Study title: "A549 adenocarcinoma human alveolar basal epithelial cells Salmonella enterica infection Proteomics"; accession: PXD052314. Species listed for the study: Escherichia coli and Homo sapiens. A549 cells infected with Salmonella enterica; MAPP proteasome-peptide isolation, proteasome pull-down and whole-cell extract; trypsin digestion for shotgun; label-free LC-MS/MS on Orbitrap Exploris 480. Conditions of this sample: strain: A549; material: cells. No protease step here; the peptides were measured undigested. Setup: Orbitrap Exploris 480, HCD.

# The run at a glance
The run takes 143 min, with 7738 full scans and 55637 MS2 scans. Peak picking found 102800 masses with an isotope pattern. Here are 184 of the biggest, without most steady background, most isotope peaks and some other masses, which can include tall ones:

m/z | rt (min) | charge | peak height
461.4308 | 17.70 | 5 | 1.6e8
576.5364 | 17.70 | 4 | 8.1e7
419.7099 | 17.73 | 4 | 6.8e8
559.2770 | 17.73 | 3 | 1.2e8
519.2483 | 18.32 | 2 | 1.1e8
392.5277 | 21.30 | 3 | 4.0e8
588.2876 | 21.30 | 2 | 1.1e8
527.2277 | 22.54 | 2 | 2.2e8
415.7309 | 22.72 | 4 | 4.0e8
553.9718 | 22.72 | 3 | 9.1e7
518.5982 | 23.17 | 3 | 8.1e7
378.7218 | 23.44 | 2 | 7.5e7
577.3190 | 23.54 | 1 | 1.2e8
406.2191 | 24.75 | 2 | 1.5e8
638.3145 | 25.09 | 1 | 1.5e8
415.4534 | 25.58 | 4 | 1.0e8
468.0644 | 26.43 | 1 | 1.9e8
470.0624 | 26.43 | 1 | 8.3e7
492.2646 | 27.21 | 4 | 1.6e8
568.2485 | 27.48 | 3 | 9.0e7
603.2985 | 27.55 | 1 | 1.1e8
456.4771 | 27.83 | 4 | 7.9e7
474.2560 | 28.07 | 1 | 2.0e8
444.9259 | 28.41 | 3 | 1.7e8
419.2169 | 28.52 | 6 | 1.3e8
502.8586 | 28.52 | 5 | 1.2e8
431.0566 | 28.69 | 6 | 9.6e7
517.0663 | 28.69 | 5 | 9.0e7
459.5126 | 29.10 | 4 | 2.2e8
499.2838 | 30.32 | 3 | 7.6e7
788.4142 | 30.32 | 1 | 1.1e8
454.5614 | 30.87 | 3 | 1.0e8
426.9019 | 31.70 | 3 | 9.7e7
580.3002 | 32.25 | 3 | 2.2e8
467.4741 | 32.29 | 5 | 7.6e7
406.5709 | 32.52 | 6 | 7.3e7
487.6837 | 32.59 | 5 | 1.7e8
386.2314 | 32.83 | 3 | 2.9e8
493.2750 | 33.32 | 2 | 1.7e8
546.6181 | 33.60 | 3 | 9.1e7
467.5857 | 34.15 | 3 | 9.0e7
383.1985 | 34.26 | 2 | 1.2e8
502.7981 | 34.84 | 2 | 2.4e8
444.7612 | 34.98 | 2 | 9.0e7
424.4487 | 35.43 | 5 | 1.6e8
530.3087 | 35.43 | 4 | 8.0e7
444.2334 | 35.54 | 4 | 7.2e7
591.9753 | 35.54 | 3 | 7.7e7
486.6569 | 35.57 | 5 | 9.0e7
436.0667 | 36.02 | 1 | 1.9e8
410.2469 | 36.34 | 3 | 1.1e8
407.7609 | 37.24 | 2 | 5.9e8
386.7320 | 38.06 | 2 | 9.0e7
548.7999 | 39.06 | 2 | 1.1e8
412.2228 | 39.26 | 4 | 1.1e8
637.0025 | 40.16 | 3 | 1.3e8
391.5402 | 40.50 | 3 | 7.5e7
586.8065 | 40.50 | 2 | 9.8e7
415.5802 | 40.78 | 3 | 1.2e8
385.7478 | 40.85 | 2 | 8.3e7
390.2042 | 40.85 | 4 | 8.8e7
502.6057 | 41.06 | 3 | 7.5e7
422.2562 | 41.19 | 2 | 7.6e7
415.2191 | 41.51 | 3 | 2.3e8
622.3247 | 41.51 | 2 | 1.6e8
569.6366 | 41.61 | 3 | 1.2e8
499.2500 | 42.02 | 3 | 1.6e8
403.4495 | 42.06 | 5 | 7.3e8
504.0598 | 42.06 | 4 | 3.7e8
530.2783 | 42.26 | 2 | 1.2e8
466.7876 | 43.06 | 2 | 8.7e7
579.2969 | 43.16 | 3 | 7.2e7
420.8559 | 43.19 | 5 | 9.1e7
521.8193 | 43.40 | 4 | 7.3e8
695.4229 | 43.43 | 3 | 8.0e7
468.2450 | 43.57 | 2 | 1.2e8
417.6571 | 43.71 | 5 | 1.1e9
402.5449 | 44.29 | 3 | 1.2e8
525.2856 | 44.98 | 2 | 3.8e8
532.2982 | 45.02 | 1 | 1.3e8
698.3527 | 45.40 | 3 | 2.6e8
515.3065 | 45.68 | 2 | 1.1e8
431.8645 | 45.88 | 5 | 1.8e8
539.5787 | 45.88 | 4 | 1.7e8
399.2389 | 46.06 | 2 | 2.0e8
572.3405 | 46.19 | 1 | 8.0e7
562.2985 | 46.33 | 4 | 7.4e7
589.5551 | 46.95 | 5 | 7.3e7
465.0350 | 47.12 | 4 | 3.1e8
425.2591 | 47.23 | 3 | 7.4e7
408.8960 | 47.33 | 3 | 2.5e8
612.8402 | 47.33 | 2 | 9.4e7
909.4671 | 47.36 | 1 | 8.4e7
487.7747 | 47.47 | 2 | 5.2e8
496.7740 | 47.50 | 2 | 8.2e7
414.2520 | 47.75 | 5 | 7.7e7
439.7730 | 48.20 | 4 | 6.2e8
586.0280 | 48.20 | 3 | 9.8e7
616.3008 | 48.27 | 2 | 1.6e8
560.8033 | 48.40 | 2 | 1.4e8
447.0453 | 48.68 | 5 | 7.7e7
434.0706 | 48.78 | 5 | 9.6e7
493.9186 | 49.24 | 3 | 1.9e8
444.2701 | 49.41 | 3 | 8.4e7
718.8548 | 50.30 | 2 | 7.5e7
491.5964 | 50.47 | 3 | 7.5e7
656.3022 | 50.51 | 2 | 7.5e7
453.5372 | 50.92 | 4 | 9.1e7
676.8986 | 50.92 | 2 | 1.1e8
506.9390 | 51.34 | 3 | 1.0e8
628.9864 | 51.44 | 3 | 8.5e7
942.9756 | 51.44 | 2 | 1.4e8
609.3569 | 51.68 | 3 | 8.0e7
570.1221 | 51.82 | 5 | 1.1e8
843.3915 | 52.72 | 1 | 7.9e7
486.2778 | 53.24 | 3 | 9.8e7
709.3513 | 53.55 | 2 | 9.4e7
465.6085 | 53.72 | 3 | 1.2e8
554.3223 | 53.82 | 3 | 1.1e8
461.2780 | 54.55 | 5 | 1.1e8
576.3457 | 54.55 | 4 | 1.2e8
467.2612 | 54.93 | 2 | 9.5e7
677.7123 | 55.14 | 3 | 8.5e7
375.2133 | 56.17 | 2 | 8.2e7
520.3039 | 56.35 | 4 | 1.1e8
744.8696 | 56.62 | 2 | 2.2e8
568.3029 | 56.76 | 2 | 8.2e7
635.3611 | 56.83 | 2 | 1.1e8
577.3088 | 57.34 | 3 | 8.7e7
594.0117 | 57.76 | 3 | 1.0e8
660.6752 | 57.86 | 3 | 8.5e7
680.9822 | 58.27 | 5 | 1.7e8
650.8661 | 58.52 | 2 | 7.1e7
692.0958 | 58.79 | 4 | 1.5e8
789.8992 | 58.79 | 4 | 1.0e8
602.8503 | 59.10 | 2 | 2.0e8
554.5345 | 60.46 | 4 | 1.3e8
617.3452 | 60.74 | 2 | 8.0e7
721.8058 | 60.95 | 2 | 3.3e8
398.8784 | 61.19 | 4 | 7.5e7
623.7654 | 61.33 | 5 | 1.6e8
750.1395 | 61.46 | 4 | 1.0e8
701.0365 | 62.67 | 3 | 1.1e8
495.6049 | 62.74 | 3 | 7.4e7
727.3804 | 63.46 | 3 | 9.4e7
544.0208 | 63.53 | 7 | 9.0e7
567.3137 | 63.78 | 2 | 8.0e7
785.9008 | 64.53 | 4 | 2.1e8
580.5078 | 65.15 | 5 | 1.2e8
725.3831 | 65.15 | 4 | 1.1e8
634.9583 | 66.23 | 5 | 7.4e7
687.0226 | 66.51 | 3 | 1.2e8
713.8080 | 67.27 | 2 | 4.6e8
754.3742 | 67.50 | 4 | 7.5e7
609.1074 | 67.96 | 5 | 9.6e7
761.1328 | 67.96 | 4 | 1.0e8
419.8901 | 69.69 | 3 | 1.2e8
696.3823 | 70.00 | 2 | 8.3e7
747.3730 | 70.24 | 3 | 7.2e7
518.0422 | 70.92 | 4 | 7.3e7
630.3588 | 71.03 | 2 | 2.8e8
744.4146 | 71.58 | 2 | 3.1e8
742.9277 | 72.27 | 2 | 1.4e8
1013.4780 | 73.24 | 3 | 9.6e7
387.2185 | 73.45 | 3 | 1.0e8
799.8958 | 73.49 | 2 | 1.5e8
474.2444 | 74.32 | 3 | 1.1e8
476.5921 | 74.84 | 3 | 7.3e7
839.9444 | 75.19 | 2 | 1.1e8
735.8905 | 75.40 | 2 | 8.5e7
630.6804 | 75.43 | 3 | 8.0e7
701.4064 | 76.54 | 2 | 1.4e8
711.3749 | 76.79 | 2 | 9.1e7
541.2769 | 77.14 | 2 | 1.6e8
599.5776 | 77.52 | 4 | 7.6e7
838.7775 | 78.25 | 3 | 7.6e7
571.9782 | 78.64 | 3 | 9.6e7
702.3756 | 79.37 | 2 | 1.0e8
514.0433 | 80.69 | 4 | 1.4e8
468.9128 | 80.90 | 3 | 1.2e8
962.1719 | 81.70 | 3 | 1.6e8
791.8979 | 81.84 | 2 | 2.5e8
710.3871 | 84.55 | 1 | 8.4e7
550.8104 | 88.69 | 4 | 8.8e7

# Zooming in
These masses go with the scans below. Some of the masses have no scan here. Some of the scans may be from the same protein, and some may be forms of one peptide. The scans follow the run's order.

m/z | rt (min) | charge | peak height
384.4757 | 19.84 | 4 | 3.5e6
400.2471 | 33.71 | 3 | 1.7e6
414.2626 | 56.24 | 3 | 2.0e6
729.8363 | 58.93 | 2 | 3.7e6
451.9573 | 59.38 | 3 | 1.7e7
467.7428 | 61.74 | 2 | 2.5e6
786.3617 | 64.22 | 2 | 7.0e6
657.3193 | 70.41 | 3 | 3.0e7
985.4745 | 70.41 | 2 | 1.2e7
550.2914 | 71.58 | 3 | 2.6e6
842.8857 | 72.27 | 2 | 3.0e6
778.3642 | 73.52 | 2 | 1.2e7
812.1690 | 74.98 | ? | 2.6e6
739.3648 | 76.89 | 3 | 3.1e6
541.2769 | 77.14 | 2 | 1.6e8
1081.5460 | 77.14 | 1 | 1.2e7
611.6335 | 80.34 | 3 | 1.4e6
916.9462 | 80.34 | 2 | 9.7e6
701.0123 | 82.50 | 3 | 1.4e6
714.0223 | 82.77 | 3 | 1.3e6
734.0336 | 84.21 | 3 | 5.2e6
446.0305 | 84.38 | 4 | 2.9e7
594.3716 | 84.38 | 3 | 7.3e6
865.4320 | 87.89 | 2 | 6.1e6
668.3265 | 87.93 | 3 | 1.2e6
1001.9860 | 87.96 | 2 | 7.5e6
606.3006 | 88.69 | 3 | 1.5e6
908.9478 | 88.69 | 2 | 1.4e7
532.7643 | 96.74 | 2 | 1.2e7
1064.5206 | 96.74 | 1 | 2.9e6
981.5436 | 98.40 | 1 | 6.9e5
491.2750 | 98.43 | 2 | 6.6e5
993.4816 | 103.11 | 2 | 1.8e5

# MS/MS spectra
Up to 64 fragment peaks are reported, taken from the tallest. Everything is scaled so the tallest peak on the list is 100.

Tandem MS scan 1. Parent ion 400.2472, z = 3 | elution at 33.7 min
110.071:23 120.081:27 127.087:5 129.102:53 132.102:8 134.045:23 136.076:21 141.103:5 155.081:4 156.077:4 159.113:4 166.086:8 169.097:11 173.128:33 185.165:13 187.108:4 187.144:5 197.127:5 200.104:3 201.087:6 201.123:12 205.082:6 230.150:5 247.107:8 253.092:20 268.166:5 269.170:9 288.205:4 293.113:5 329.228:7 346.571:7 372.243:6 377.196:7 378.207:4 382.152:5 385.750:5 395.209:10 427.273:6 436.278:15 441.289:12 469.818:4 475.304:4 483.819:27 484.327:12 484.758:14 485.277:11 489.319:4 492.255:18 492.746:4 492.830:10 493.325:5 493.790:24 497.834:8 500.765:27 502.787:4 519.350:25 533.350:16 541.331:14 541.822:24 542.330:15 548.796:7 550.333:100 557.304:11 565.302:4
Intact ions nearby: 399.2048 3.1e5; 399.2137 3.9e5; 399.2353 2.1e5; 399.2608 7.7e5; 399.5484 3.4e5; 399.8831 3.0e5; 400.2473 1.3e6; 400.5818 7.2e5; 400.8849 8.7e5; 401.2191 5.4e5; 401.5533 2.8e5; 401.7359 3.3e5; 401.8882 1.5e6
Candidate sequences:
#1 VLDRIRKLAD, probability 95%
Fragment ions:
- 134.045: y1
- 185.165: a2
- 205.082: y2
- 427.273: y7-H2O++
- 436.278: y7++
- 441.289: b7++
- 485.277: y8-NH3++
- 489.319: b8-NH3++
- 493.790: y8++
- 497.834: b8++
- 533.350: b9++
- 541.331: y9-H2O++
- 541.822: y9-NH3++
- 550.333: y9++

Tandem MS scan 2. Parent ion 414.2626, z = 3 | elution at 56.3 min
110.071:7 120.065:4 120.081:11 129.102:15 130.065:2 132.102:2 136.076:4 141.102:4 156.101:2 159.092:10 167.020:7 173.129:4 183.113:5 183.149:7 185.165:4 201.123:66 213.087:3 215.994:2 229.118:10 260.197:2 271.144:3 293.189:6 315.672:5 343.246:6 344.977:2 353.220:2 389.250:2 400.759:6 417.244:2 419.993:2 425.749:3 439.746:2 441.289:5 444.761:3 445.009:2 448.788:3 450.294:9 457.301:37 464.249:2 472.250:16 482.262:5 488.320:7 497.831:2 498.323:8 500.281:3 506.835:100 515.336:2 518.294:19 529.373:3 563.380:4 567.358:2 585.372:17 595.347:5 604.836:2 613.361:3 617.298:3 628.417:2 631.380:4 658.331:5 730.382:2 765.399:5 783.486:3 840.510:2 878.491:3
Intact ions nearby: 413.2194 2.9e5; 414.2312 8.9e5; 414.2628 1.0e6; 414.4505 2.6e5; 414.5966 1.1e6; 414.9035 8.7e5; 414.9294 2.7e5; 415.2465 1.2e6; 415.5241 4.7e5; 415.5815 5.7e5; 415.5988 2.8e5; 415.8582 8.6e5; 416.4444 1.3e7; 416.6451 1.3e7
Candidate sequences:
#1 DLVLDRIRKL, probability 99%
Fragment ions:
- 132.102: y1
- 201.123: a2
- 229.118: b2
- 260.197: y2
- 343.246: y5++
- 400.759: y6++
- 448.788: y7-NH3++
- 457.301: y7++
- 497.831: y8-H2O++
- 498.323: y8-NH3++
- 506.835: y8++
- 563.380: y9++
- 783.486: y6-NH3

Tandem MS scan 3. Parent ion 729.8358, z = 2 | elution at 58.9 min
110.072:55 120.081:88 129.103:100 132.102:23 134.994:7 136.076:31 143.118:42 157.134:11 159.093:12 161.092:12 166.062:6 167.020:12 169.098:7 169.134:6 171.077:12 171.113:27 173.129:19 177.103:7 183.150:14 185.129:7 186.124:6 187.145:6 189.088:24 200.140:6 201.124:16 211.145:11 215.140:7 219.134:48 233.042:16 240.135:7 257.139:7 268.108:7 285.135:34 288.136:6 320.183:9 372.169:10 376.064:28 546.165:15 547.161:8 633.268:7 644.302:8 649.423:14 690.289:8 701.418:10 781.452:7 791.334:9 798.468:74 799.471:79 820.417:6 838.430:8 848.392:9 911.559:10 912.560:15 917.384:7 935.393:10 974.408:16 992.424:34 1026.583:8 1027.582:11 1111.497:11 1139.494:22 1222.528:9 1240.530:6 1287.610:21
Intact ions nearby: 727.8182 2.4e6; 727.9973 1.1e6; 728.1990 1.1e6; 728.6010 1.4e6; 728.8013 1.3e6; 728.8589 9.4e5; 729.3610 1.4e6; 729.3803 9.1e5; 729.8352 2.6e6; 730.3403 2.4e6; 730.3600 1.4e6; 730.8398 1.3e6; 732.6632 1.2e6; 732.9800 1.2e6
Candidate sequences:
#1 FHSFGGGTGSGFTSL, probability 99%
Fragment ions:
- 110.072: imm H
- 120.081: imm F
- 132.102: y1
- 201.124: y2-H2O
- 219.134: y2
- 257.139: a2
- 285.135: b2
- 320.183: y3
- 372.169: b3
- 633.268: b6
- 690.289: b7
- 791.334: b8
- 917.384: b10-H2O
- 935.393: b10
- 974.408: b11-H2O
- 992.424: b11
- 1111.497: a12
- 1139.494: b12
- 1222.528: b13-H2O
- 1240.530: b13

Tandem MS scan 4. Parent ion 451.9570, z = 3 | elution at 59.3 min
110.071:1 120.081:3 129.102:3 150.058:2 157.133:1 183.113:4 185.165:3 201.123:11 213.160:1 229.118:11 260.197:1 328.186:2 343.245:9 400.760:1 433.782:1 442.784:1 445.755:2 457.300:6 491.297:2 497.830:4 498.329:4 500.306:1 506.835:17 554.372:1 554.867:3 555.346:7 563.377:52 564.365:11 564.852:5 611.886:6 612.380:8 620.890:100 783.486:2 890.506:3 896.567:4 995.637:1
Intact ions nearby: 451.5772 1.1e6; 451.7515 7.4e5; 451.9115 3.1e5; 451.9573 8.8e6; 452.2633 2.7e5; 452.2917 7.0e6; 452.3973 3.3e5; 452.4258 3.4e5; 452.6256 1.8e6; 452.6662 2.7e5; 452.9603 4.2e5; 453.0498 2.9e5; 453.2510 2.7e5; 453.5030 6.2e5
Compared with scan 2, this peptide measures about 113.08 Da heavier. Shared peaks include that scan's y2, y5++, y6++, y7++, y8++ and y9++.
Candidate sequences:
#1 IDLVLDRIRKL, probability 99%
Fragment ions:
- 185.165: int. LV-CO
- 201.123: a2
- 213.160: int. LV
- 229.118: b2
- 260.197: y2
- 328.186: int. DLV
- 343.245: y5++
- 400.760: y6++
- 457.300: y7++
- 497.830: y8-H2O++
- 498.329: y8-H2O++ 13C
- 506.835: y8++
- 554.372: y9-H2O++
- 554.867: y9-NH3++
- 563.377: y9++
- 611.886: b10++
- 612.380: y10-NH3++
- 620.890: y10++
- 783.486: y6-NH3
- 896.567: y7-NH3
- 995.637: y8-NH3

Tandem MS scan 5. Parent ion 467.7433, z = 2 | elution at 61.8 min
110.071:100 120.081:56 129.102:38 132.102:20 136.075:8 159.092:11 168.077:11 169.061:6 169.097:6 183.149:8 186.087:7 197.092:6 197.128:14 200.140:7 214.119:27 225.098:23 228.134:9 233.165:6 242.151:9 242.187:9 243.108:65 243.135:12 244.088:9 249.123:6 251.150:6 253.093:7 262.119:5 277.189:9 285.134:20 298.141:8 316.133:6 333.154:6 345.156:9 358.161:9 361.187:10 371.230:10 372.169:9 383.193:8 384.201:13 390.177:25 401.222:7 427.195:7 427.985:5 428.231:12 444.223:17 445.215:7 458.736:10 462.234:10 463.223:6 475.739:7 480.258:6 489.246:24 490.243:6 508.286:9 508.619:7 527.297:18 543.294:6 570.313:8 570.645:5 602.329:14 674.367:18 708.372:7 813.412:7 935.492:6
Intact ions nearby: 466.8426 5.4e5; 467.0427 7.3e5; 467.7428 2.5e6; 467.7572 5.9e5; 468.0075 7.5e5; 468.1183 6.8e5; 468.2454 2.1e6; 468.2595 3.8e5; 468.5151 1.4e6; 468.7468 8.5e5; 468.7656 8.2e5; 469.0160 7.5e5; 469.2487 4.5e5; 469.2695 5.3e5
Candidate sequences:
#1 QGFLVFHS, probability 95%
Fragment ions:
- 110.071: imm H
- 120.081: imm F
- 168.077: b2-H2O
- 169.061: b2-NH3
- 186.087: b2
- 225.098: y2-H2O
- 243.108: y2
- 285.134: int. FH
- 316.133: b3-NH3
- 333.154: b3
- 372.169: y3-H2O
- 384.201: int. VFH
- 390.177: y3
- 428.231: b4-H2O
- 458.736: parent-H2O++
- 489.246: y4
- 527.297: b5-H2O
- 602.329: y5
- 674.367: b6-H2O

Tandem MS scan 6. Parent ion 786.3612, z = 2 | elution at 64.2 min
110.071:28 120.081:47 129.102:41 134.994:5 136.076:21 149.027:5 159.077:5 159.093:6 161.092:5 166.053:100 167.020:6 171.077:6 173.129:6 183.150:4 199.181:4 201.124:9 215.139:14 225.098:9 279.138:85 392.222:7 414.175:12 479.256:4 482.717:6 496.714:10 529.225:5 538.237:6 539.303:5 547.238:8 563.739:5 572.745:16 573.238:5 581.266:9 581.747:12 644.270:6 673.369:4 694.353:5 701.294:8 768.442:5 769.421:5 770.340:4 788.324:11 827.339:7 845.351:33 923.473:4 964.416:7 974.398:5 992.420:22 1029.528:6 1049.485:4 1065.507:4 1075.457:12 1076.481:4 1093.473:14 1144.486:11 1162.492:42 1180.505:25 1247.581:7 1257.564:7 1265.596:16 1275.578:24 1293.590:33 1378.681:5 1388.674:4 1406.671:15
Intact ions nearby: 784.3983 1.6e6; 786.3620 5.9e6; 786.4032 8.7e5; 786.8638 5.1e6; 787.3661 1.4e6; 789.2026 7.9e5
Candidate sequences:
#1 HSFGGGTGSGFTSLLM[+15.9949], probability 99%
Fragment ions:
- 110.071: imm H
- 120.081: imm F
- 159.077: int. GT
- 166.053: y1
- 173.129: int. SL-CO
- 201.124: int. SL
- 215.139: y2-CH4SO
- 225.098: b2
- 279.138: y2
- 392.222: y3
- 414.175: b10-H2O++
- 479.256: y4
- 496.714: b11++
- 538.237: b12-H2O++
- 547.238: b12++
- 581.747: b13-H2O++
- 701.294: b8
- 788.324: b9
- 827.339: b10-H2O
- 845.351: b10
- 992.420: b11
- 1075.457: b12-H2O
- 1093.473: b12
- 1162.492: b13-H2O
- 1180.505: b13
- 1265.596: a14
- 1275.578: b14-H2O
- 1293.590: b14
- 1378.681: a15
- 1388.674: b15-H2O
- 1406.671: b15

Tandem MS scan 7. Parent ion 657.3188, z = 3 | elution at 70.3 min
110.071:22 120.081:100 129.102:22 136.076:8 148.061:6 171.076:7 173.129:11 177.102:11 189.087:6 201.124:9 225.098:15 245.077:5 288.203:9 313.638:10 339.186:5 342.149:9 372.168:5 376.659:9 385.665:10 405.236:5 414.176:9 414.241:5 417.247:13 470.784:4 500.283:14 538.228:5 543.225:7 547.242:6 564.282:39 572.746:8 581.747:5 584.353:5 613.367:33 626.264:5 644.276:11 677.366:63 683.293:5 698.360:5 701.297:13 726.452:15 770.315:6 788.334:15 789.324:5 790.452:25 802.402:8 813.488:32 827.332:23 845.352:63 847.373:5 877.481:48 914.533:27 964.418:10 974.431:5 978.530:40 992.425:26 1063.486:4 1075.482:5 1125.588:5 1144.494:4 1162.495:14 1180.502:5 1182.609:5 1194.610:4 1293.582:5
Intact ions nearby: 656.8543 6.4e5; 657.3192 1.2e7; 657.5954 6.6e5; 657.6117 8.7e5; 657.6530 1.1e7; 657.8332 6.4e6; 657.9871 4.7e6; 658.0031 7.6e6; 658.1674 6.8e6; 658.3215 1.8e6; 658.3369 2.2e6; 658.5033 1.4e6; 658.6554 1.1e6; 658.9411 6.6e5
Compared with scan 6, the neutral mass is about 398.23 Da heavier. Recurring here: that scan's b2, b8, b9, b10, b11, b12++, b13 and b14. Moved by the same mass: that scan's y1 to 564.282 (y4 here), y2 to 677.366 (y5 here), y3 to 790.452 (y6 here), y4 to 877.481 (y7 here).
Candidate sequences:
#1 HSFGGGTGSGFTSLLM[+15.9949]ERL, probability 99%
Fragment ions:
- 110.071: imm H
- 120.081: imm F
- 171.076: int. TS-H2O
- 173.129: int. SL-CO
- 189.087: int. TS
- 201.124: int. SL
- 225.098: b2
- 288.203: y2
- 313.638: b7-H2O++
- 339.186: y5++
- 342.149: b8-H2O++
- 372.168: b3
- 385.665: b9-H2O++
- 414.176: b10-H2O++
- 417.247: y3
- 500.283: y4-CH4SO
- 538.228: b12-H2O++
- 543.225: b6
- 547.242: b12++
- 564.282: y4
- 581.747: b13-H2O++
- 613.367: y5-CH4SO
- 626.264: b7-H2O
- 644.276: b7
- 677.366: y5
- 683.293: b8-H2O
- 701.297: b8
- 726.452: y6-CH4SO
- 770.315: b9-H2O
- 788.334: b9
- 790.452: y6
- 813.488: y7-CH4SO
- 827.332: b10-H2O
- 845.352: b10
- 877.481: y7
- 914.533: y8-CH4SO
- 978.530: y8
- 992.425: b11
- 1125.588: y9
- 1162.495: b13-H2O
- 1180.502: b13
- 1182.609: y10
- 1293.582: b14

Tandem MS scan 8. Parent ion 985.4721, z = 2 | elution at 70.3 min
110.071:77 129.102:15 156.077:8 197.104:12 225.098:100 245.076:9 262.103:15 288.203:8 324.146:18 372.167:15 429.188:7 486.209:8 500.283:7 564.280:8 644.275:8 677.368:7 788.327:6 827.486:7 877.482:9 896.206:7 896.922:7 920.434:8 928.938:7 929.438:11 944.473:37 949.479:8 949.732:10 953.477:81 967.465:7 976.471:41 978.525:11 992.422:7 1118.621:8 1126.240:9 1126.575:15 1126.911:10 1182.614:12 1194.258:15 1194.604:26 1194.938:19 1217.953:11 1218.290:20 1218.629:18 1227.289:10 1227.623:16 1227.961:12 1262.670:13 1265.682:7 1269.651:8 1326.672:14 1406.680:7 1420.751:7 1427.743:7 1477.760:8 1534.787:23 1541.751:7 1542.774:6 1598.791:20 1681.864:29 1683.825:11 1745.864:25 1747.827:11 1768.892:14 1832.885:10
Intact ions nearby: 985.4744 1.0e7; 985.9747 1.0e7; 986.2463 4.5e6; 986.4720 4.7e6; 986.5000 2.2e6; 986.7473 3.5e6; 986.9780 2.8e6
The same neutral mass as scan 7, in a different charge state and at about the same time. Recurring here: that scan's b9, b11, y2, y4, y5, y7, y8 and y10.
Candidate sequences:
#1 HSFGGGTGSGFTSLLM[+15.9949]ERL, probability 99%
Fragment ions:
- 110.071: imm H
- 197.104: a2
- 225.098: b2
- 288.203: y2
- 372.167: b3
- 429.188: b4
- 486.209: b5
- 500.283: y4-CH4SO
- 564.280: y4
- 644.275: b7
- 677.368: y5
- 788.327: b9
- 877.482: y7
- 953.477: parent-CH4SO++
- 976.471: parent-H2O++
- 978.525: y8
- 992.422: b11
- 1118.621: y10-CH4SO
- 1182.614: y10
- 1262.670: y12-CH4SO
- 1269.651: y11
- 1326.672: y12
- 1406.680: b15
- 1420.751: y14-CH4SO
- 1477.760: y15-CH4SO
- 1534.787: y16-CH4SO
- 1541.751: y15
- 1598.791: y16
- 1681.864: y17-CH4SO
- 1745.864: y17
- 1768.892: y18-CH4SO
- 1832.885: y18

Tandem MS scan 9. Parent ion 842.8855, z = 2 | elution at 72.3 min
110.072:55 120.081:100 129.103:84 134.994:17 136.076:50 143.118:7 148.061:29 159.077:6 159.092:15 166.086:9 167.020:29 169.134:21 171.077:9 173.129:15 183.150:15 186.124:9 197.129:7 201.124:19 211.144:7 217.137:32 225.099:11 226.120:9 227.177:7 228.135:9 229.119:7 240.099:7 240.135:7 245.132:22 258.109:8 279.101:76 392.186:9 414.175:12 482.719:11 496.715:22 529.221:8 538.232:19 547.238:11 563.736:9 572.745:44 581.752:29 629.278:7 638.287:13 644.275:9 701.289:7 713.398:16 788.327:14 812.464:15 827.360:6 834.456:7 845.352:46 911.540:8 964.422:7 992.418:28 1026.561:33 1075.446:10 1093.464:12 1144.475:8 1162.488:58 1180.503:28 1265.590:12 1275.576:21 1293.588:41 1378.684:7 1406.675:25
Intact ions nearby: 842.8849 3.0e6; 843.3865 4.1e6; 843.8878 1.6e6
Against scan 6, this peptide measures about 113.05 Da heavier. Recurring here: that scan's b10, b11, b11++, b12, b12++, b13, b14 and b15. Moved by the same mass: scan 6's y1 to 279.101 (y2 here), y2 to 392.186 (y3 here).
Candidate sequences:
#1 HSFGGGTGSGFTSLLME, probability 99%
Fragment ions:
- 110.072: imm H
- 120.081: imm F
- 148.061: y1
- 159.077: int. GT
- 173.129: int. SL-CO
- 201.124: int. SL
- 217.137: int. LM-CO
- 225.099: b2
- 227.177: int. LL
- 245.132: int. LM
- 279.101: y2
- 392.186: y3
- 414.175: b10-H2O++
- 496.715: b11++
- 538.232: b12-H2O++
- 547.238: b12++
- 581.752: b13-H2O++
- 638.287: b14-H2O++
- 644.275: b7
- 701.289: b8
- 788.327: b9
- 845.352: b10
- 964.422: a11
- 992.418: b11
- 1075.446: b12-H2O
- 1093.464: b12
- 1162.488: b13-H2O
- 1180.503: b13
- 1265.590: a14
- 1275.576: b14-H2O
- 1293.588: b14
- 1378.684: a15
- 1406.675: b15

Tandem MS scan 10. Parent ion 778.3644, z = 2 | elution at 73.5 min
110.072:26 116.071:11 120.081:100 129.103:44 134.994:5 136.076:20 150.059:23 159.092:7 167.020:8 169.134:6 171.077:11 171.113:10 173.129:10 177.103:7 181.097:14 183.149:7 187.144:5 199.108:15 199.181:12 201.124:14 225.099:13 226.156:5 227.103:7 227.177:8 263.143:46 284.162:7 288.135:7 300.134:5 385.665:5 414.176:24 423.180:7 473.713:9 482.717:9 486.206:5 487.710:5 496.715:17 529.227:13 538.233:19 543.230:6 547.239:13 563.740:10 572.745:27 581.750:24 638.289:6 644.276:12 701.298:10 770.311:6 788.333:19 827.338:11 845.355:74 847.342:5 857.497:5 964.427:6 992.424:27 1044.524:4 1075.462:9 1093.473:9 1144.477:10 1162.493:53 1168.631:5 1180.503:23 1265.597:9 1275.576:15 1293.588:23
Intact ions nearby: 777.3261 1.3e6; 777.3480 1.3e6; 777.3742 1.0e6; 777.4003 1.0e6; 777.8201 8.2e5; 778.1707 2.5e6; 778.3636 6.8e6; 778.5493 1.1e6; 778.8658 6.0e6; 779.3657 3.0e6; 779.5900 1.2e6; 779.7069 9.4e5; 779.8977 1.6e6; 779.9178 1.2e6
Compared with scan 6, this peptide measures about 15.99 Da lighter. Recurring here: that scan's b9, b10, b11, b11++, b12, b12++, b13 and b14. Moved by the same mass: scan 6's y1 to 150.059, y2 to 263.143.
Candidate sequences:
#1 HSFGGGTGSGFTSLLM, probability 99%
Fragment ions:
- 110.072: imm H
- 120.081: imm F
- 150.059: y1
- 173.129: int. SL-CO
- 199.181: int. LL-CO
- 201.124: int. SL
- 225.099: b2
- 227.177: int. LL
- 263.143: y2
- 385.665: b9-H2O++
- 414.176: b10-H2O++
- 423.180: b10++
- 486.206: b5
- 487.710: b11-H2O++
- 496.715: b11++
- 538.233: b12-H2O++
- 543.230: b6
- 547.239: b12++
- 581.750: b13-H2O++
- 638.289: b14-H2O++
- 644.276: b7
- 701.298: b8
- 788.333: b9
- 827.338: b10-H2O
- 845.355: b10
- 964.427: a11
- 992.424: b11
- 1075.462: b12-H2O
- 1093.473: b12
- 1162.493: b13-H2O
- 1180.503: b13
- 1265.597: a14
- 1275.576: b14-H2O
- 1293.588: b14

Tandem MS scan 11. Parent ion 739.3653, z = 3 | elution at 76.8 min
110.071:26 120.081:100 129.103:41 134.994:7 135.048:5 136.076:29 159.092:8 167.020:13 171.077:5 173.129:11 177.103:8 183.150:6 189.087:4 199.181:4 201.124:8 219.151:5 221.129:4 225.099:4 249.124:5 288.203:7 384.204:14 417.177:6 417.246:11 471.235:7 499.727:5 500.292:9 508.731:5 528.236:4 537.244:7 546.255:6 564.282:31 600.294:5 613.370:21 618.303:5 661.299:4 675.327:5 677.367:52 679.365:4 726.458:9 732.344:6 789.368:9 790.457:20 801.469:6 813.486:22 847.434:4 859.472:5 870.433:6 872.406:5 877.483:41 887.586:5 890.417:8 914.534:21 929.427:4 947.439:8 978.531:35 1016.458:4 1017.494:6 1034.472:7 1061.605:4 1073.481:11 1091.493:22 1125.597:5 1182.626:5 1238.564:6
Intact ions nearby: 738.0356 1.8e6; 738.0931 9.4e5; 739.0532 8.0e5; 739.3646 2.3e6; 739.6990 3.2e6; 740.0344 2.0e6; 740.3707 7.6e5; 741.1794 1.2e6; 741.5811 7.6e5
Relative to scan 7, the neutral mass is about 246.14 Da heavier. The peaks in common include scan 7's y3, y4, y5, y6, y7, y8, y9 and y10. Shifted by that mass: scan 7's b2 to 471.235 (b4 here), b3 to 618.303 (b5 here), b6 to 789.368 (b8 here), b7 to 890.417 (b9 here), b8 to 947.439 (b10 here).
Candidate sequences:
#1 VFHSFGGGTGSGFTSLLM[+15.9949]ERL, probability 99%
Fragment ions:
- 110.071: imm H
- 120.081: imm F
- 171.077: int. TS-H2O
- 173.129: int. SL-CO
- 189.087: int. TS
- 201.124: int. SL
- 219.151: a2
- 221.129: int. FT-CO
- 225.099: int. HS
- 249.124: int. FT
- 288.203: y2
- 384.204: b3
- 417.246: y3
- 471.235: b4
- 508.731: b11-H2O++
- 537.244: b12-H2O++
- 546.255: b12++
- 564.282: y4
- 600.294: b5-H2O
- 613.370: y5-CH4SO
- 618.303: b5
- 661.299: b14-H2O++
- 675.327: b6
- 677.367: y5
- 732.344: b7
- 789.368: b8
- 790.457: y6
- 813.486: y7-CH4SO
- 859.472: y7-H2O
- 872.406: b9-H2O
- 877.483: y7
- 890.417: b9
- 914.534: y8-CH4SO
- 929.427: b10-H2O
- 947.439: b10
- 978.531: y8
- 1016.458: b11-H2O
- 1034.472: b11
- 1061.605: y9-CH4SO
- 1073.481: b12-H2O
- 1091.493: b12
- 1125.597: y9
- 1182.626: y10
- 1238.564: b13

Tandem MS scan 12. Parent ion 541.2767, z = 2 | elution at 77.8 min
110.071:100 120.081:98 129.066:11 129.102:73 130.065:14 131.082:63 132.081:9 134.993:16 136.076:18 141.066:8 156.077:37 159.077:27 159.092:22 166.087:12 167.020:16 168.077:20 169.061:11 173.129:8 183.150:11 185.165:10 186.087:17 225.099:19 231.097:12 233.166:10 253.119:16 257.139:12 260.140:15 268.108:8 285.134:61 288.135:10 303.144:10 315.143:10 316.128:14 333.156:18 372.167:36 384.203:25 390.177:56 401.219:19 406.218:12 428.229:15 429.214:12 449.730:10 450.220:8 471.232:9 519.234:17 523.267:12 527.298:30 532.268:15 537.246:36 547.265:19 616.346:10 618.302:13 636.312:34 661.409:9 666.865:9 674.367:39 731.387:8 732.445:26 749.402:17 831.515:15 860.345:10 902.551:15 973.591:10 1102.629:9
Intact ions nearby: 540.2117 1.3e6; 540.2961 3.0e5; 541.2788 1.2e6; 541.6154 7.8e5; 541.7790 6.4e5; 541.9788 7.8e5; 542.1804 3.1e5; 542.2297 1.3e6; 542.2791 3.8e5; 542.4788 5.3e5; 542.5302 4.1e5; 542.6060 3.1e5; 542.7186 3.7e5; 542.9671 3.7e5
Against scan 5, this peptide measures about 147.07 Da heavier. The peaks in common include scan 5's b2 and b3. Moved by the same mass: that scan's y2 to 390.177 (y3 here), y3 to 537.246 (y4 here), y4 to 636.312 (y5 here), y5 to 749.402 (y6 here).
Candidate sequences:
#1 QGFLVFHSF, probability 99%
Fragment ions:
- 110.071: imm H
- 120.081: imm F
- 166.087: y1
- 168.077: b2-H2O
- 169.061: b2-NH3
- 186.087: b2
- 225.099: int. HS
- 253.119: y2
- 257.139: int. FH-CO
- 285.134: int. FH
- 315.143: b3-H2O
- 316.128: b3-NH3
- 333.156: b3
- 372.167: y3-H2O
- 384.203: int. VFH
- 390.177: y3
- 406.218: b7-H2O++
- 428.229: b4-H2O
- 429.214: b4-NH3
- 449.730: b8-H2O++
- 450.220: b8-NH3++
- 471.232: int. VFHS
- 519.234: y4-H2O
- 527.298: b5-H2O
- 532.268: parent-H2O++
- 537.246: y4
- 618.302: y5-H2O
- 636.312: y5
- 674.367: b6-H2O
- 731.387: y6-H2O
- 749.402: y6

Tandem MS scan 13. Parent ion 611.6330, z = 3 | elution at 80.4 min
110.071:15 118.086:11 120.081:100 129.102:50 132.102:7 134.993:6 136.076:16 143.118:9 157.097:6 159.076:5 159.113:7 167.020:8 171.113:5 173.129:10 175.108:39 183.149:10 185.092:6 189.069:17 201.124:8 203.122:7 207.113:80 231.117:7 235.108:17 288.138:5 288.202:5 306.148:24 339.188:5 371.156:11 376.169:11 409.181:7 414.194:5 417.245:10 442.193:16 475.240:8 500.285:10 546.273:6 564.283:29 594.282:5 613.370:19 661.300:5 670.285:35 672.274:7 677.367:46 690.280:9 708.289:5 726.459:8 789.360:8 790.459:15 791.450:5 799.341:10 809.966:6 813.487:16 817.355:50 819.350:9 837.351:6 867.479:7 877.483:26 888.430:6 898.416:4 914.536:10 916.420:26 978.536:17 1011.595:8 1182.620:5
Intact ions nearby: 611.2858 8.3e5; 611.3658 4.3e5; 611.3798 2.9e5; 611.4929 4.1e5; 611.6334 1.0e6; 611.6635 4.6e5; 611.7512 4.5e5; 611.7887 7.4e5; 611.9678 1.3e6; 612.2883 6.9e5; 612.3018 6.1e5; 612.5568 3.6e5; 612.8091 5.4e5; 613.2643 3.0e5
Compared with scan 8, this peptide measures about 137.05 Da lighter. Recurring here: scan 8's y2, y4, y5, y7, y8 and y10. Moved by the same mass: that scan's b3 to 235.108 (b2 here).
Candidate sequences:
#1 SFGGGTGSGFTSLLM[+15.9949]ERL, probability 99%
Fragment ions:
- 120.081: imm F
- 132.102: y1
- 207.113: a2
- 235.108: b2
- 288.202: y2
- 339.188: y5++
- 417.245: y3
- 500.285: y4-CH4SO
- 546.273: y4-H2O
- 564.283: y4
- 613.370: y5-CH4SO
- 677.367: y5
- 690.280: b9-H2O
- 708.289: b9
- 790.459: y6
- 813.487: y7-CH4SO
- 837.351: b10-H2O
- 877.483: y7
- 914.536: y8-CH4SO
- 978.536: y8
- 1182.620: y10
Probably mixed in: PSADAPMFVMGV, 2+, precursor 611.29. Ions: y1 118.086, y2 175.108, b2 185.092, y3 306.148, b4 371.156, b5 442.193, b7 670.285, b8 817.355, b9 916.420

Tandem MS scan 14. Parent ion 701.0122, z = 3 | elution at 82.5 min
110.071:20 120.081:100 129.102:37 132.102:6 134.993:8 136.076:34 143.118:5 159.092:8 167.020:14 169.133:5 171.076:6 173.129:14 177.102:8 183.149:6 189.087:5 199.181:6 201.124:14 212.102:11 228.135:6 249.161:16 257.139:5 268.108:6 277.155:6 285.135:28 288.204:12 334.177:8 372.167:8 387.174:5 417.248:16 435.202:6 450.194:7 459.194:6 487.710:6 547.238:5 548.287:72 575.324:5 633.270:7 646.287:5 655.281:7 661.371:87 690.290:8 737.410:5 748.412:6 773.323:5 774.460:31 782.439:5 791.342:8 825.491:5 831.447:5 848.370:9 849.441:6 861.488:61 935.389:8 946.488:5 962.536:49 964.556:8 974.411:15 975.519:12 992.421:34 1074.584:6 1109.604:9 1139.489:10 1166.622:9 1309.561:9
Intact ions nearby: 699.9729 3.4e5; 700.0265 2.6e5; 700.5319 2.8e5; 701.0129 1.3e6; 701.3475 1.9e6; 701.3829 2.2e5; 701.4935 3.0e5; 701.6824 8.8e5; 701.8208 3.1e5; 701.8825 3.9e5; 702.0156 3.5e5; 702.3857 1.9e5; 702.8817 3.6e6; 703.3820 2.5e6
Relative to scan 3, this peptide measures about 642.36 Da heavier. Shared peaks include that scan's b2, b3, b8, b11, b12 and y1. Shifted by that mass: scan 3's y2 to 861.488 (y7 here), y3 to 962.536 (y8 here).
Candidate sequences:
#1 FHSFGGGTGSGFTSLLMERL, probability 99%
Fragment ions:
- 110.071: imm H
- 120.081: imm F
- 132.102: y1
- 171.076: int. TS-H2O
- 173.129: int. SL-CO
- 189.087: int. TS
- 201.124: int. SL
- 257.139: a2
- 285.135: b2
- 288.204: y2
- 372.167: b3
- 387.174: b8-H2O++
- 417.248: y3
- 459.194: b10-H2O++
- 487.710: b11-H2O++
- 548.287: y4
- 655.281: b14-H2O++
- 661.371: y5
- 774.460: y6
- 791.342: b8
- 848.370: b9
- 861.488: y7
- 962.536: y8
- 974.411: b11-H2O
- 992.421: b11
- 1109.604: y9
- 1139.489: b12
- 1166.622: y10
- 1309.561: b14-H2O

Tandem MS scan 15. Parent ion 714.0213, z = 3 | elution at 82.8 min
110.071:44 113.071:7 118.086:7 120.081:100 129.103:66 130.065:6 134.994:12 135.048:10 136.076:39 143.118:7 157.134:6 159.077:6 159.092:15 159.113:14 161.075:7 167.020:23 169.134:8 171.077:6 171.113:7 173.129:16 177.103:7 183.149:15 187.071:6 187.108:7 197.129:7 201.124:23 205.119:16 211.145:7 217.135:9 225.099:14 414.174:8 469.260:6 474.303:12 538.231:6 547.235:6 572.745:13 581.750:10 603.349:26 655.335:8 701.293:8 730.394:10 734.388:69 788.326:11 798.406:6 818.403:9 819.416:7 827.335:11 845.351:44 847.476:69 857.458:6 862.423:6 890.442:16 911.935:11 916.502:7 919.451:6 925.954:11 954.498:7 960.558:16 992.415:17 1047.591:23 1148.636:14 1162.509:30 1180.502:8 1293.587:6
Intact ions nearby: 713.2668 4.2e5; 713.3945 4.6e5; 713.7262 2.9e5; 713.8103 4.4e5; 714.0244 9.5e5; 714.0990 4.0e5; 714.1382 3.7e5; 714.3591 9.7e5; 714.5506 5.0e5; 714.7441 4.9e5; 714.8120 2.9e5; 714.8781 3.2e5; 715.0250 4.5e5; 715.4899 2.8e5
Against scan 9, the neutral mass is about 455.29 Da heavier. The peaks in common include scan 9's b2, b8, b9, b10, b11, b12++, b13 and b14. Moved by the same mass: that scan's y1 to 603.349 (y5 here), y2 to 734.388 (y6 here), y3 to 847.476 (y7 here).
Candidate sequences:
#1 HSFGGGTGSGFTSLLMERLSV, probability 99%
Fragment ions:
- 110.071: imm H
- 118.086: y1
- 120.081: imm F
- 159.077: int. GT
- 173.129: int. SL-CO
- 187.108: y2-H2O
- 201.124: int. SL
- 205.119: y2
- 225.099: b2
- 414.174: b10-H2O++
- 474.303: y4
- 538.231: b12-H2O++
- 547.235: b12++
- 581.750: b13-H2O++
- 603.349: y5
- 701.293: b8
- 734.388: y6
- 788.326: b9
- 819.416: y16-NH3++
- 827.335: b10-H2O
- 845.351: b10
- 847.476: y7
- 911.935: b18++
- 960.558: y8
- 992.415: b11
- 1047.591: y9
- 1148.636: y10
- 1162.509: b13-H2O
- 1180.502: b13
- 1293.587: b14

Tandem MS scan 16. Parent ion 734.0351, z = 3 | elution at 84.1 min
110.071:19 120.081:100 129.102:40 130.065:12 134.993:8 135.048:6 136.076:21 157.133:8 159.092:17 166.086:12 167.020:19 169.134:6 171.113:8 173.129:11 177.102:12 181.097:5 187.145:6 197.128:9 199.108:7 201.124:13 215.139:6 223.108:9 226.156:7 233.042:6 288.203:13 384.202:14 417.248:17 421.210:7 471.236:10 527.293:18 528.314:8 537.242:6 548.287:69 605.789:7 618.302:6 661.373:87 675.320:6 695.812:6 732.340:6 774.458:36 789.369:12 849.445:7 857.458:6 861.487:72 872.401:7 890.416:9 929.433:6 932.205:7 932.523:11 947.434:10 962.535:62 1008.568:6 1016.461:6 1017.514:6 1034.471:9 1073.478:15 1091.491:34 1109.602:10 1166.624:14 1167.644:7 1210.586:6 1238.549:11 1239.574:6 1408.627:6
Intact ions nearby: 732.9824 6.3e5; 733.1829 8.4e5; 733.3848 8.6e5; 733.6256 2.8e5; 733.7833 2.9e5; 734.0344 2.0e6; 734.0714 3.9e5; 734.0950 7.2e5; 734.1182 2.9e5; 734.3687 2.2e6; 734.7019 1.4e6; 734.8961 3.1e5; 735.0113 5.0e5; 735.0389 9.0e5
Against scan 11, this peptide measures about 15.99 Da lighter. Shared peaks include that scan's b8, b9, b10, b11, b12, b13, y2 and y3. Shifted by that mass: that scan's y4 to 548.287, y5 to 661.373, y6 to 774.458, y7 to 861.487, y8 to 962.535.
Candidate sequences:
#1 VFHSFGGGTGSGFTSLLMERL, probability 99%
Fragment ions:
- 110.071: imm H
- 120.081: imm F
- 173.129: int. SL-CO
- 201.124: int. SL
- 288.203: y2
- 384.202: b3
- 417.248: y3
- 471.236: b4
- 537.242: b12-H2O++
- 548.287: y4
- 618.302: b5
- 661.373: y5
- 675.320: b6
- 732.340: b7
- 774.458: y6
- 789.369: b8
- 861.487: y7
- 872.401: b9-H2O
- 890.416: b9
- 929.433: b10-H2O
- 947.434: b10
- 962.535: y8
- 1016.461: b11-H2O
- 1034.471: b11
- 1073.478: b12-H2O
- 1091.491: b12
- 1109.602: y9
- 1166.624: y10
- 1238.549: b13
- 1408.627: b15-H2O

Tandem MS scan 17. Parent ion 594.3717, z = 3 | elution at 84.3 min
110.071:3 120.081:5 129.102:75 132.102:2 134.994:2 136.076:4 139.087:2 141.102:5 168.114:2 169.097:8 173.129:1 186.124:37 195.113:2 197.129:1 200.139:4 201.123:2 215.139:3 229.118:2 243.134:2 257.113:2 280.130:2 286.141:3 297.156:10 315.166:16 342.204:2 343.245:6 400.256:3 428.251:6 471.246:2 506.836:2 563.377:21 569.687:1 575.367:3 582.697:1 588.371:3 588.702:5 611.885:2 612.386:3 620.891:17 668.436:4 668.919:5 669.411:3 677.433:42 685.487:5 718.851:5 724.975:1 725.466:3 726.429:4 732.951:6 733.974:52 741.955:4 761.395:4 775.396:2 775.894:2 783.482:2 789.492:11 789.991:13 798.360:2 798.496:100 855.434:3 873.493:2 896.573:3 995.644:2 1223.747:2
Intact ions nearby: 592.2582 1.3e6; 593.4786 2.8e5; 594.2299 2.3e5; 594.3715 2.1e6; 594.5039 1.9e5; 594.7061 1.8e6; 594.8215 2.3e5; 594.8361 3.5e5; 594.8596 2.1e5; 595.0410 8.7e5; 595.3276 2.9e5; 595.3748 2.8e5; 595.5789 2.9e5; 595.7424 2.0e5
Compared with scan 4, the neutral mass is about 427.24 Da heavier. The peaks in common include that scan's y5++, y8++, y9++ and y10++.
Candidate sequences:
#1 GKEIIDLVLDRIRKL, probability 99%
Fragment ions:
- 132.102: y1
- 168.114: b2-H2O
- 169.097: b2-NH3
- 186.124: b2
- 200.139: y3-NH3++
- 201.123: int. ID-CO
- 215.139: int. EI-CO
- 229.118: int. ID
- 243.134: int. EI
- 297.156: b3-H2O
- 315.166: b3
- 342.204: int. IID
- 343.245: y5++
- 400.256: a4
- 428.251: b4
- 471.246: int. EIID
- 506.836: y8++
- 563.377: y9++
- 575.367: y14+++
- 588.371: parent-H2O+++
- 588.702: parent-NH3+++
- 611.885: y10-H2O++
- 612.386: y10-H2O++ 13C
- 620.891: y10++
- 668.919: y11-NH3++
- 677.433: y11++
- 685.487: y5
- 724.975: y12-H2O++
- 725.466: y12-NH3++
- 733.974: y12++
- 783.482: y6-NH3
- 789.492: y13-H2O++
- 789.991: y13-NH3++
- 798.496: y13++
- 896.573: y7-NH3
- 995.644: y8-NH3
- 1223.747: y10-NH3

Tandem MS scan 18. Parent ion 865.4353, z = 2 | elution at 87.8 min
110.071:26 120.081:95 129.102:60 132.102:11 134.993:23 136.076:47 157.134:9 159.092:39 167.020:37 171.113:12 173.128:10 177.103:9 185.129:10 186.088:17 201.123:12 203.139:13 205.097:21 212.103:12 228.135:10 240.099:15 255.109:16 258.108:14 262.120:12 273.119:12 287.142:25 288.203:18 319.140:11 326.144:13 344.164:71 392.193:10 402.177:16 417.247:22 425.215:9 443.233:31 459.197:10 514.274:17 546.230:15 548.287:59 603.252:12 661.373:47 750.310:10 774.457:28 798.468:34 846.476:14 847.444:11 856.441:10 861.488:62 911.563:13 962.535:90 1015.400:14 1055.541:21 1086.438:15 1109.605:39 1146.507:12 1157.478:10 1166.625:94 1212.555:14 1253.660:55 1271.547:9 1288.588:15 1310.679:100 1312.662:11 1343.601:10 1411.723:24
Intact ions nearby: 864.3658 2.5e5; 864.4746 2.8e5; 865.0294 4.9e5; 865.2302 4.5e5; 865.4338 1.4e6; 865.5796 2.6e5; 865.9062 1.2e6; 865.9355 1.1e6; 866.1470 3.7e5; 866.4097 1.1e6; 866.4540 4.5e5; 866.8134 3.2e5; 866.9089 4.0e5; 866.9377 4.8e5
Against scan 14, the neutral mass is about 371.16 Da lighter. Recurring here: that scan's y3, y4, y5, y6, y7, y8, y9 and y10.
Candidate sequences:
#1 FGGGTGSGFTSLLMERL, probability 99%
Fragment ions:
- 120.081: imm F
- 132.102: y1
- 173.128: int. SL-CO
- 177.103: a2
- 201.123: int. SL
- 205.097: b2
- 262.120: b3
- 273.119: int. GGGT
- 288.203: y2
- 319.140: b4
- 402.177: b5-H2O
- 417.247: y3
- 459.197: b6-H2O
- 546.230: b7-H2O
- 548.287: y4
- 603.252: b8-H2O
- 661.373: y5
- 774.457: y6
- 861.488: y7
- 962.535: y8
- 1109.605: y9
- 1166.625: y10
- 1253.660: y11
- 1310.679: y12
- 1411.723: y13

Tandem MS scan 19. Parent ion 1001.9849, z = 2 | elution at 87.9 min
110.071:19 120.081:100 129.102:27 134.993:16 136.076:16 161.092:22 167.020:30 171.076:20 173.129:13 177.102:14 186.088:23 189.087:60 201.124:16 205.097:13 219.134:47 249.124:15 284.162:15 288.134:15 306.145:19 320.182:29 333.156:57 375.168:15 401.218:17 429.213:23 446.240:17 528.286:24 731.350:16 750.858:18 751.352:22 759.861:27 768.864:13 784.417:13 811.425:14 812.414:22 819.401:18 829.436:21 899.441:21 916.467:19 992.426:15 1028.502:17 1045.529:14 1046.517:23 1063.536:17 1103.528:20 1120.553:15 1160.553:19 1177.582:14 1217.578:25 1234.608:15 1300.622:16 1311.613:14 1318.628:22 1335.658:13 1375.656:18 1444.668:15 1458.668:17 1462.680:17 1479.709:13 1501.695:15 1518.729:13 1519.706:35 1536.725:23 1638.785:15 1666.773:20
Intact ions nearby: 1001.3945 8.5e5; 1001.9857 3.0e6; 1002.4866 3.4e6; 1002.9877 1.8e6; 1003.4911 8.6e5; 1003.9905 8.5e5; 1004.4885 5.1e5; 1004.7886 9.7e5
Against scan 3, this peptide measures about 544.30 Da heavier. Shared peaks include that scan's y2 and y3. Shifted by that mass: scan 3's b2 to 829.436 (b7 here), b3 to 916.467 (b8 here), b6 to 1177.582 (b11 here), b7 to 1234.608 (b12 here), b8 to 1335.658 (b13 here).
Candidate sequences:
#1 QGFLVFHSFGGGTGSGFTSL, probability 99%
Fragment ions:
- 110.071: imm H
- 120.081: imm F
- 161.092: int. TS-CO
- 171.076: int. TS-H2O
- 177.102: int. GF-CO
- 186.088: b2
- 189.087: int. TS
- 201.124: y2-H2O
- 205.097: int. GF
- 219.134: y2
- 249.124: int. FT
- 288.134: int. GFT-H2O
- 306.145: int. GFT
- 320.182: y3
- 333.156: b3
- 429.213: b4-NH3
- 446.240: b4
- 528.286: b5-NH3
- 731.350: b15-H2O++
- 759.861: b16-H2O++
- 768.864: b16++
- 811.425: b7-H2O
- 812.414: b7-NH3
- 829.436: b7
- 899.441: b8-NH3
- 916.467: b8
- 1045.529: b9-H2O
- 1046.517: b9-NH3
- 1063.536: b9
- 1103.528: b10-NH3
- 1120.553: b10
- 1160.553: b11-NH3
- 1177.582: b11
- 1217.578: b12-NH3
- 1234.608: b12
- 1318.628: b13-NH3
- 1335.658: b13
- 1375.656: b14-NH3
- 1458.668: y15
- 1462.680: b15-NH3
- 1479.709: b15
- 1518.729: b16-H2O
- 1519.706: b16-NH3
- 1536.725: b16
- 1666.773: b17-NH3

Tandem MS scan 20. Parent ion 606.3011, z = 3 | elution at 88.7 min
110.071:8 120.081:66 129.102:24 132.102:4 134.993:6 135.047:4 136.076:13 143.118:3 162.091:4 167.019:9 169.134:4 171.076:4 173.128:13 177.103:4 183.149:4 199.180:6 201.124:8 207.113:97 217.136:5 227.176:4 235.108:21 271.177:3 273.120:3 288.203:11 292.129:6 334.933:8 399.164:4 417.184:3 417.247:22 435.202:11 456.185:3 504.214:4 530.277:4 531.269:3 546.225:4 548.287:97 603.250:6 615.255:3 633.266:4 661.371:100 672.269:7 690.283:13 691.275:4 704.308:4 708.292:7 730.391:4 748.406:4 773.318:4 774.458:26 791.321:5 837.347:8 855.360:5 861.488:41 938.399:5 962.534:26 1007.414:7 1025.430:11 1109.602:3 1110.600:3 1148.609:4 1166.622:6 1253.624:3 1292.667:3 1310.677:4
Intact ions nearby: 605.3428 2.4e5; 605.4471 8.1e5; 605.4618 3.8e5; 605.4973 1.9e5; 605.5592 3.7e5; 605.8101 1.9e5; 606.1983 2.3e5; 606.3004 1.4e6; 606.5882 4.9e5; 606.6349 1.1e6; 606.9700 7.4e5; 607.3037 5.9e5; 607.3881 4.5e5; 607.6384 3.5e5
Compared with scan 13, this peptide measures about 16.00 Da lighter. Recurring here: that scan's b2, b9, y1, y2 and y3. Shifted by that mass: that scan's y4 to 548.287, y5 to 661.371, y6 to 774.458, y7 to 861.488, y8 to 962.534.
Candidate sequences:
#1 SFGGGTGSGFTSLLMERL, probability 99%
Fragment ions:
- 120.081: imm F
- 132.102: y1
- 173.128: int. SL-CO
- 199.180: int. LL-CO
- 201.124: int. SL
- 207.113: a2
- 227.176: int. LL
- 235.108: b2
- 271.177: y2-NH3
- 273.120: int. GGGT
- 288.203: y2
- 292.129: b3
- 417.247: y3
- 530.277: y4-H2O
- 548.287: y4
- 633.266: b8-H2O
- 661.371: y5
- 690.283: b9-H2O
- 708.292: b9
- 774.458: y6
- 837.347: b10-H2O
- 855.360: b10
- 861.488: y7
- 938.399: b11-H2O
- 962.534: y8
- 1025.430: b12-H2O
- 1109.602: y9
- 1110.600: y9 13C
- 1148.609: y10-H2O
- 1166.622: y10
- 1292.667: y12-H2O
- 1310.677: y12

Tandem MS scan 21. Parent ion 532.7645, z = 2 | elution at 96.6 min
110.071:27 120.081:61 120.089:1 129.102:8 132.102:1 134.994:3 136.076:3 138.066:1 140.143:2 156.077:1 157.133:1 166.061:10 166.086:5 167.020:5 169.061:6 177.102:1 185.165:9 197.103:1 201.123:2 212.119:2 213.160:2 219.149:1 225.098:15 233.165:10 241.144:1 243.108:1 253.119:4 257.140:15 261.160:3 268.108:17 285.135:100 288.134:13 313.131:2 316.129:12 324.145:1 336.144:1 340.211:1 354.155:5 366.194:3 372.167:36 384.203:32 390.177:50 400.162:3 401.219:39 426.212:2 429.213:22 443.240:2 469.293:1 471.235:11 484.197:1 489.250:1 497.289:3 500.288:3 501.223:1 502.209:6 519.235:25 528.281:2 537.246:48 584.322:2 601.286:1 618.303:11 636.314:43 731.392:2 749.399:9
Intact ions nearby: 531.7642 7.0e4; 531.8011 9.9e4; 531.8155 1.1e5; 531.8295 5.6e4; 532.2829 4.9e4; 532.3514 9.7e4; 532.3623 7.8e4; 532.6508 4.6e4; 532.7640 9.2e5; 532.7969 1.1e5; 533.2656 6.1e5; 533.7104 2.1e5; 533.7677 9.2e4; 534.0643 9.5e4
Relative to scan 12, the neutral mass is about 17.02 Da lighter. The peaks in common include scan 12's y1, y2, y3, y4, y5 and y6. Shifted by that mass: that scan's b2 to 169.061, b3 to 316.129.
Candidate sequences:
#1 [-17.0265]-QGFLVFHSF, probability 99%
Fragment ions:
- 110.071: imm H
- 120.081: imm F
- 166.086: y1
- 169.061: b2
- 185.165: int. LV-CO
- 197.103: int. HS-CO
- 213.160: int. LV
- 225.098: int. HS
- 233.165: int. FL-CO
- 253.119: y2
- 257.140: int. FH-CO
- 261.160: int. FL
- 285.135: int. FH
- 288.134: a3
- 316.129: b3
- 366.194: y6-H2O++
- 372.167: y3-H2O
- 384.203: int. VFH
- 390.177: y3
- 401.219: a4
- 429.213: b4
- 471.235: int. VFHS
- 497.289: int. LVFH
- 500.288: a5
- 519.235: y4-H2O
- 528.281: b5
- 537.246: y4
- 618.303: y5-H2O
- 636.314: y5
- 731.392: y6-H2O
- 749.399: y6

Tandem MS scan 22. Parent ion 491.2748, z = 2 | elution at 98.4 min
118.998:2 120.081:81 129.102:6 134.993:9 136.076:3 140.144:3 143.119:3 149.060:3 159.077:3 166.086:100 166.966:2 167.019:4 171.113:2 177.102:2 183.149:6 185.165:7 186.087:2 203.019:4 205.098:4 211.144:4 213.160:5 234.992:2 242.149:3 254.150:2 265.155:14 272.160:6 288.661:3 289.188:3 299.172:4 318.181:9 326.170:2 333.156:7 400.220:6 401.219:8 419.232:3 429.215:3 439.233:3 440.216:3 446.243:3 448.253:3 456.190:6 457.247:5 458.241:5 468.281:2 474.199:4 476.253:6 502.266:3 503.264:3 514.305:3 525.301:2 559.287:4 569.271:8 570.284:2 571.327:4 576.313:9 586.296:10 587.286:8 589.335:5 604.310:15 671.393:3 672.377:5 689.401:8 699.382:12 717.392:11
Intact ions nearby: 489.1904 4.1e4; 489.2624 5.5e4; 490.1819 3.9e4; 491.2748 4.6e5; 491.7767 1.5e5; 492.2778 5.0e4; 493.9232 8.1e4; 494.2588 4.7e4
Candidate sequences:
#1 TGLQGFLVF, probability 98%
Fragment ions:
- 120.081: imm F
- 143.119: int. GL-CO
- 159.077: b2
- 166.086: y1
- 171.113: int. GL
- 177.102: int. GF-CO
- 185.165: int. LV-CO
- 186.087: int. QG
- 205.098: int. GF
- 213.160: int. LV
- 242.149: int. LQ
- 254.150: b3-H2O
- 265.155: y2
- 272.160: b3
- 299.172: int. GLQ
- 318.181: int. GFL
- 333.156: int. QGF
- 400.220: b4
- 439.233: b5-H2O
- 440.216: b5-NH3
- 446.243: int. LQGF
- 525.301: y4
- 576.313: a6
- 586.296: b6-H2O
- 587.286: b6-NH3
- 604.310: b6
- 689.401: a7
- 699.382: b7-H2O
- 717.392: b7

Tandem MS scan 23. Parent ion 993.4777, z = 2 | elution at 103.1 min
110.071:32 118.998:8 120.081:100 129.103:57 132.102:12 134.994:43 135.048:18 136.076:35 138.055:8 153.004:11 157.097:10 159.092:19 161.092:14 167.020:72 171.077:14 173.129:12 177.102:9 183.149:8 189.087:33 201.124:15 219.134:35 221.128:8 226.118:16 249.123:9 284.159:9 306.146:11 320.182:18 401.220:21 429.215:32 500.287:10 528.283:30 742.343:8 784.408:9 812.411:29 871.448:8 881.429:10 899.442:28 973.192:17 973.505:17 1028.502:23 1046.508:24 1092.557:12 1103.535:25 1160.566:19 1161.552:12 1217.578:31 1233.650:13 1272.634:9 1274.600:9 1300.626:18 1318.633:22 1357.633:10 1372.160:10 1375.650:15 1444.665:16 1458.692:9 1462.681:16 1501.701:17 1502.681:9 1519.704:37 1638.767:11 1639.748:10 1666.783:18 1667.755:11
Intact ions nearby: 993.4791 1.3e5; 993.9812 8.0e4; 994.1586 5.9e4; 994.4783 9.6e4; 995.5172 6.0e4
Relative to scan 19, this peptide measures about 17.01 Da lighter. The peaks in common include scan 19's y2 and y3. Shifted by that mass: scan 19's b4 to 429.215, b7 to 812.411, b8 to 899.442, b9 to 1046.508, b10 to 1103.535.
Candidate sequences:
#1 [-17.0265]-QGFLVFHSFGGGTGSGFTSL, probability 99%
Fragment ions:
- 110.071: imm H
- 120.081: imm F
- 132.102: y1
- 161.092: int. TS-CO
- 171.077: int. TS-H2O
- 189.087: int. TS
- 201.124: y2-H2O
- 219.134: y2
- 221.128: int. FT-CO
- 249.123: int. FT
- 306.146: int. GFT
- 320.182: y3
- 401.220: a4
- 429.215: b4
- 500.287: a5
- 528.283: b5
- 812.411: b7
- 871.448: a8
- 881.429: b8-H2O
- 899.442: b8
- 1028.502: b9-H2O
- 1046.508: b9
- 1103.535: b10
- 1160.566: b11
- 1217.578: b12
- 1300.626: b13-H2O
- 1318.633: b13
- 1357.633: b14-H2O
- 1375.650: b14
- 1444.665: b15-H2O
- 1462.681: b15
- 1501.701: b16-H2O
- 1502.681: b16-NH3
- 1519.704: b16
- 1638.767: a17
- 1666.783: b17

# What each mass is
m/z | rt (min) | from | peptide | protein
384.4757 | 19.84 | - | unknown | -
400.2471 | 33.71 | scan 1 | VLDRIRKLAD | TUBA1B (or a close relative)
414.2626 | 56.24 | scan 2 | DLVLDRIRKL | TUBA1B (or a close relative)
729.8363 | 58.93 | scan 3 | FHSFGGGTGSGFTSL | TUBA1B (or a close relative)
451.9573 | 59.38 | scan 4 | IDLVLDRIRKL | TUBA1B (or a close relative)
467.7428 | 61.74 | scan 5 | QGFLVFHS | TUBA1B (or a close relative)
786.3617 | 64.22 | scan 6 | HSFGGGTGSGFTSLLM[+15.9949] | TUBA1B (or a close relative)
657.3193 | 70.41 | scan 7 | HSFGGGTGSGFTSLLM[+15.9949]ERL | TUBA1B (or a close relative)
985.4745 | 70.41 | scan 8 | HSFGGGTGSGFTSLLM[+15.9949]ERL | TUBA1B (or a close relative)
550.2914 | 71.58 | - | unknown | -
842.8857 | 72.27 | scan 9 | HSFGGGTGSGFTSLLME | TUBA1B (or a close relative)
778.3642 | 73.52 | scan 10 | HSFGGGTGSGFTSLLM | TUBA1B (or a close relative)
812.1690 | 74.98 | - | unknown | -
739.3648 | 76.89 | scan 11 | VFHSFGGGTGSGFTSLLM[+15.9949]ERL | TUBA1B (or a close relative)
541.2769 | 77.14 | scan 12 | QGFLVFHSF | TUBA1B (or a close relative)
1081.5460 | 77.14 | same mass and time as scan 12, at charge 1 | QGFLVFHSF | TUBA1B (or a close relative)
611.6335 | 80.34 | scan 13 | SFGGGTGSGFTSLLM[+15.9949]ERL | TUBA1B (or a close relative)
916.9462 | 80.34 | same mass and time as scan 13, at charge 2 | SFGGGTGSGFTSLLM[+15.9949]ERL | TUBA1B (or a close relative)
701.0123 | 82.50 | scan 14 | FHSFGGGTGSGFTSLLMERL | TUBA1B (or a close relative)
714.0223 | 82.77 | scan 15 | HSFGGGTGSGFTSLLMERLSV | TUBA1B (or a close relative)
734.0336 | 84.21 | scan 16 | VFHSFGGGTGSGFTSLLMERL | TUBA1B (or a close relative)
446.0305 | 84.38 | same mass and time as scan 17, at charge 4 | GKEIIDLVLDRIRKL | TUBA1B (or a close relative)
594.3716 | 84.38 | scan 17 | GKEIIDLVLDRIRKL | TUBA1B (or a close relative)
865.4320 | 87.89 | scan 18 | FGGGTGSGFTSLLMERL | TUBA1B (or a close relative)
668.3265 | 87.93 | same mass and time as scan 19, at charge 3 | QGFLVFHSFGGGTGSGFTSL | TUBA1B (or a close relative)
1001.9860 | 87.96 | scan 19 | QGFLVFHSFGGGTGSGFTSL | TUBA1B (or a close relative)
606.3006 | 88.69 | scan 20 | SFGGGTGSGFTSLLMERL | TUBA1B (or a close relative)
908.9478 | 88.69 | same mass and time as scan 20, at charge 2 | SFGGGTGSGFTSLLMERL | TUBA1B (or a close relative)
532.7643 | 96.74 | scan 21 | [-17.0265]-QGFLVFHSF | TUBA1B (or a close relative)
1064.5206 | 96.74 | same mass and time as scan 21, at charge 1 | [-17.0265]-QGFLVFHSF | TUBA1B (or a close relative)
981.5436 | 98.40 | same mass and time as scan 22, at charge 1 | TGLQGFLVF | TUBA1B (or a close relative)
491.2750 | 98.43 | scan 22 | TGLQGFLVF | TUBA1B (or a close relative)
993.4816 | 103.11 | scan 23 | [-17.0265]-QGFLVFHSFGGGTGSGFTSL | TUBA1B (or a close relative)

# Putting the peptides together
- Scans 1, 2, 3, 4, 5, 6, 7, 8, 9, 10, 11, 12, 13, 14, 15, 16, 17, 18, 19, 20, 21, 22 and 23: 17 peptides of Tubulin alpha-1B chain (TUBA1B, P68363). These scans cover residues 111-127 and 130-159 of its 451 residues. Each could also come from a close relative.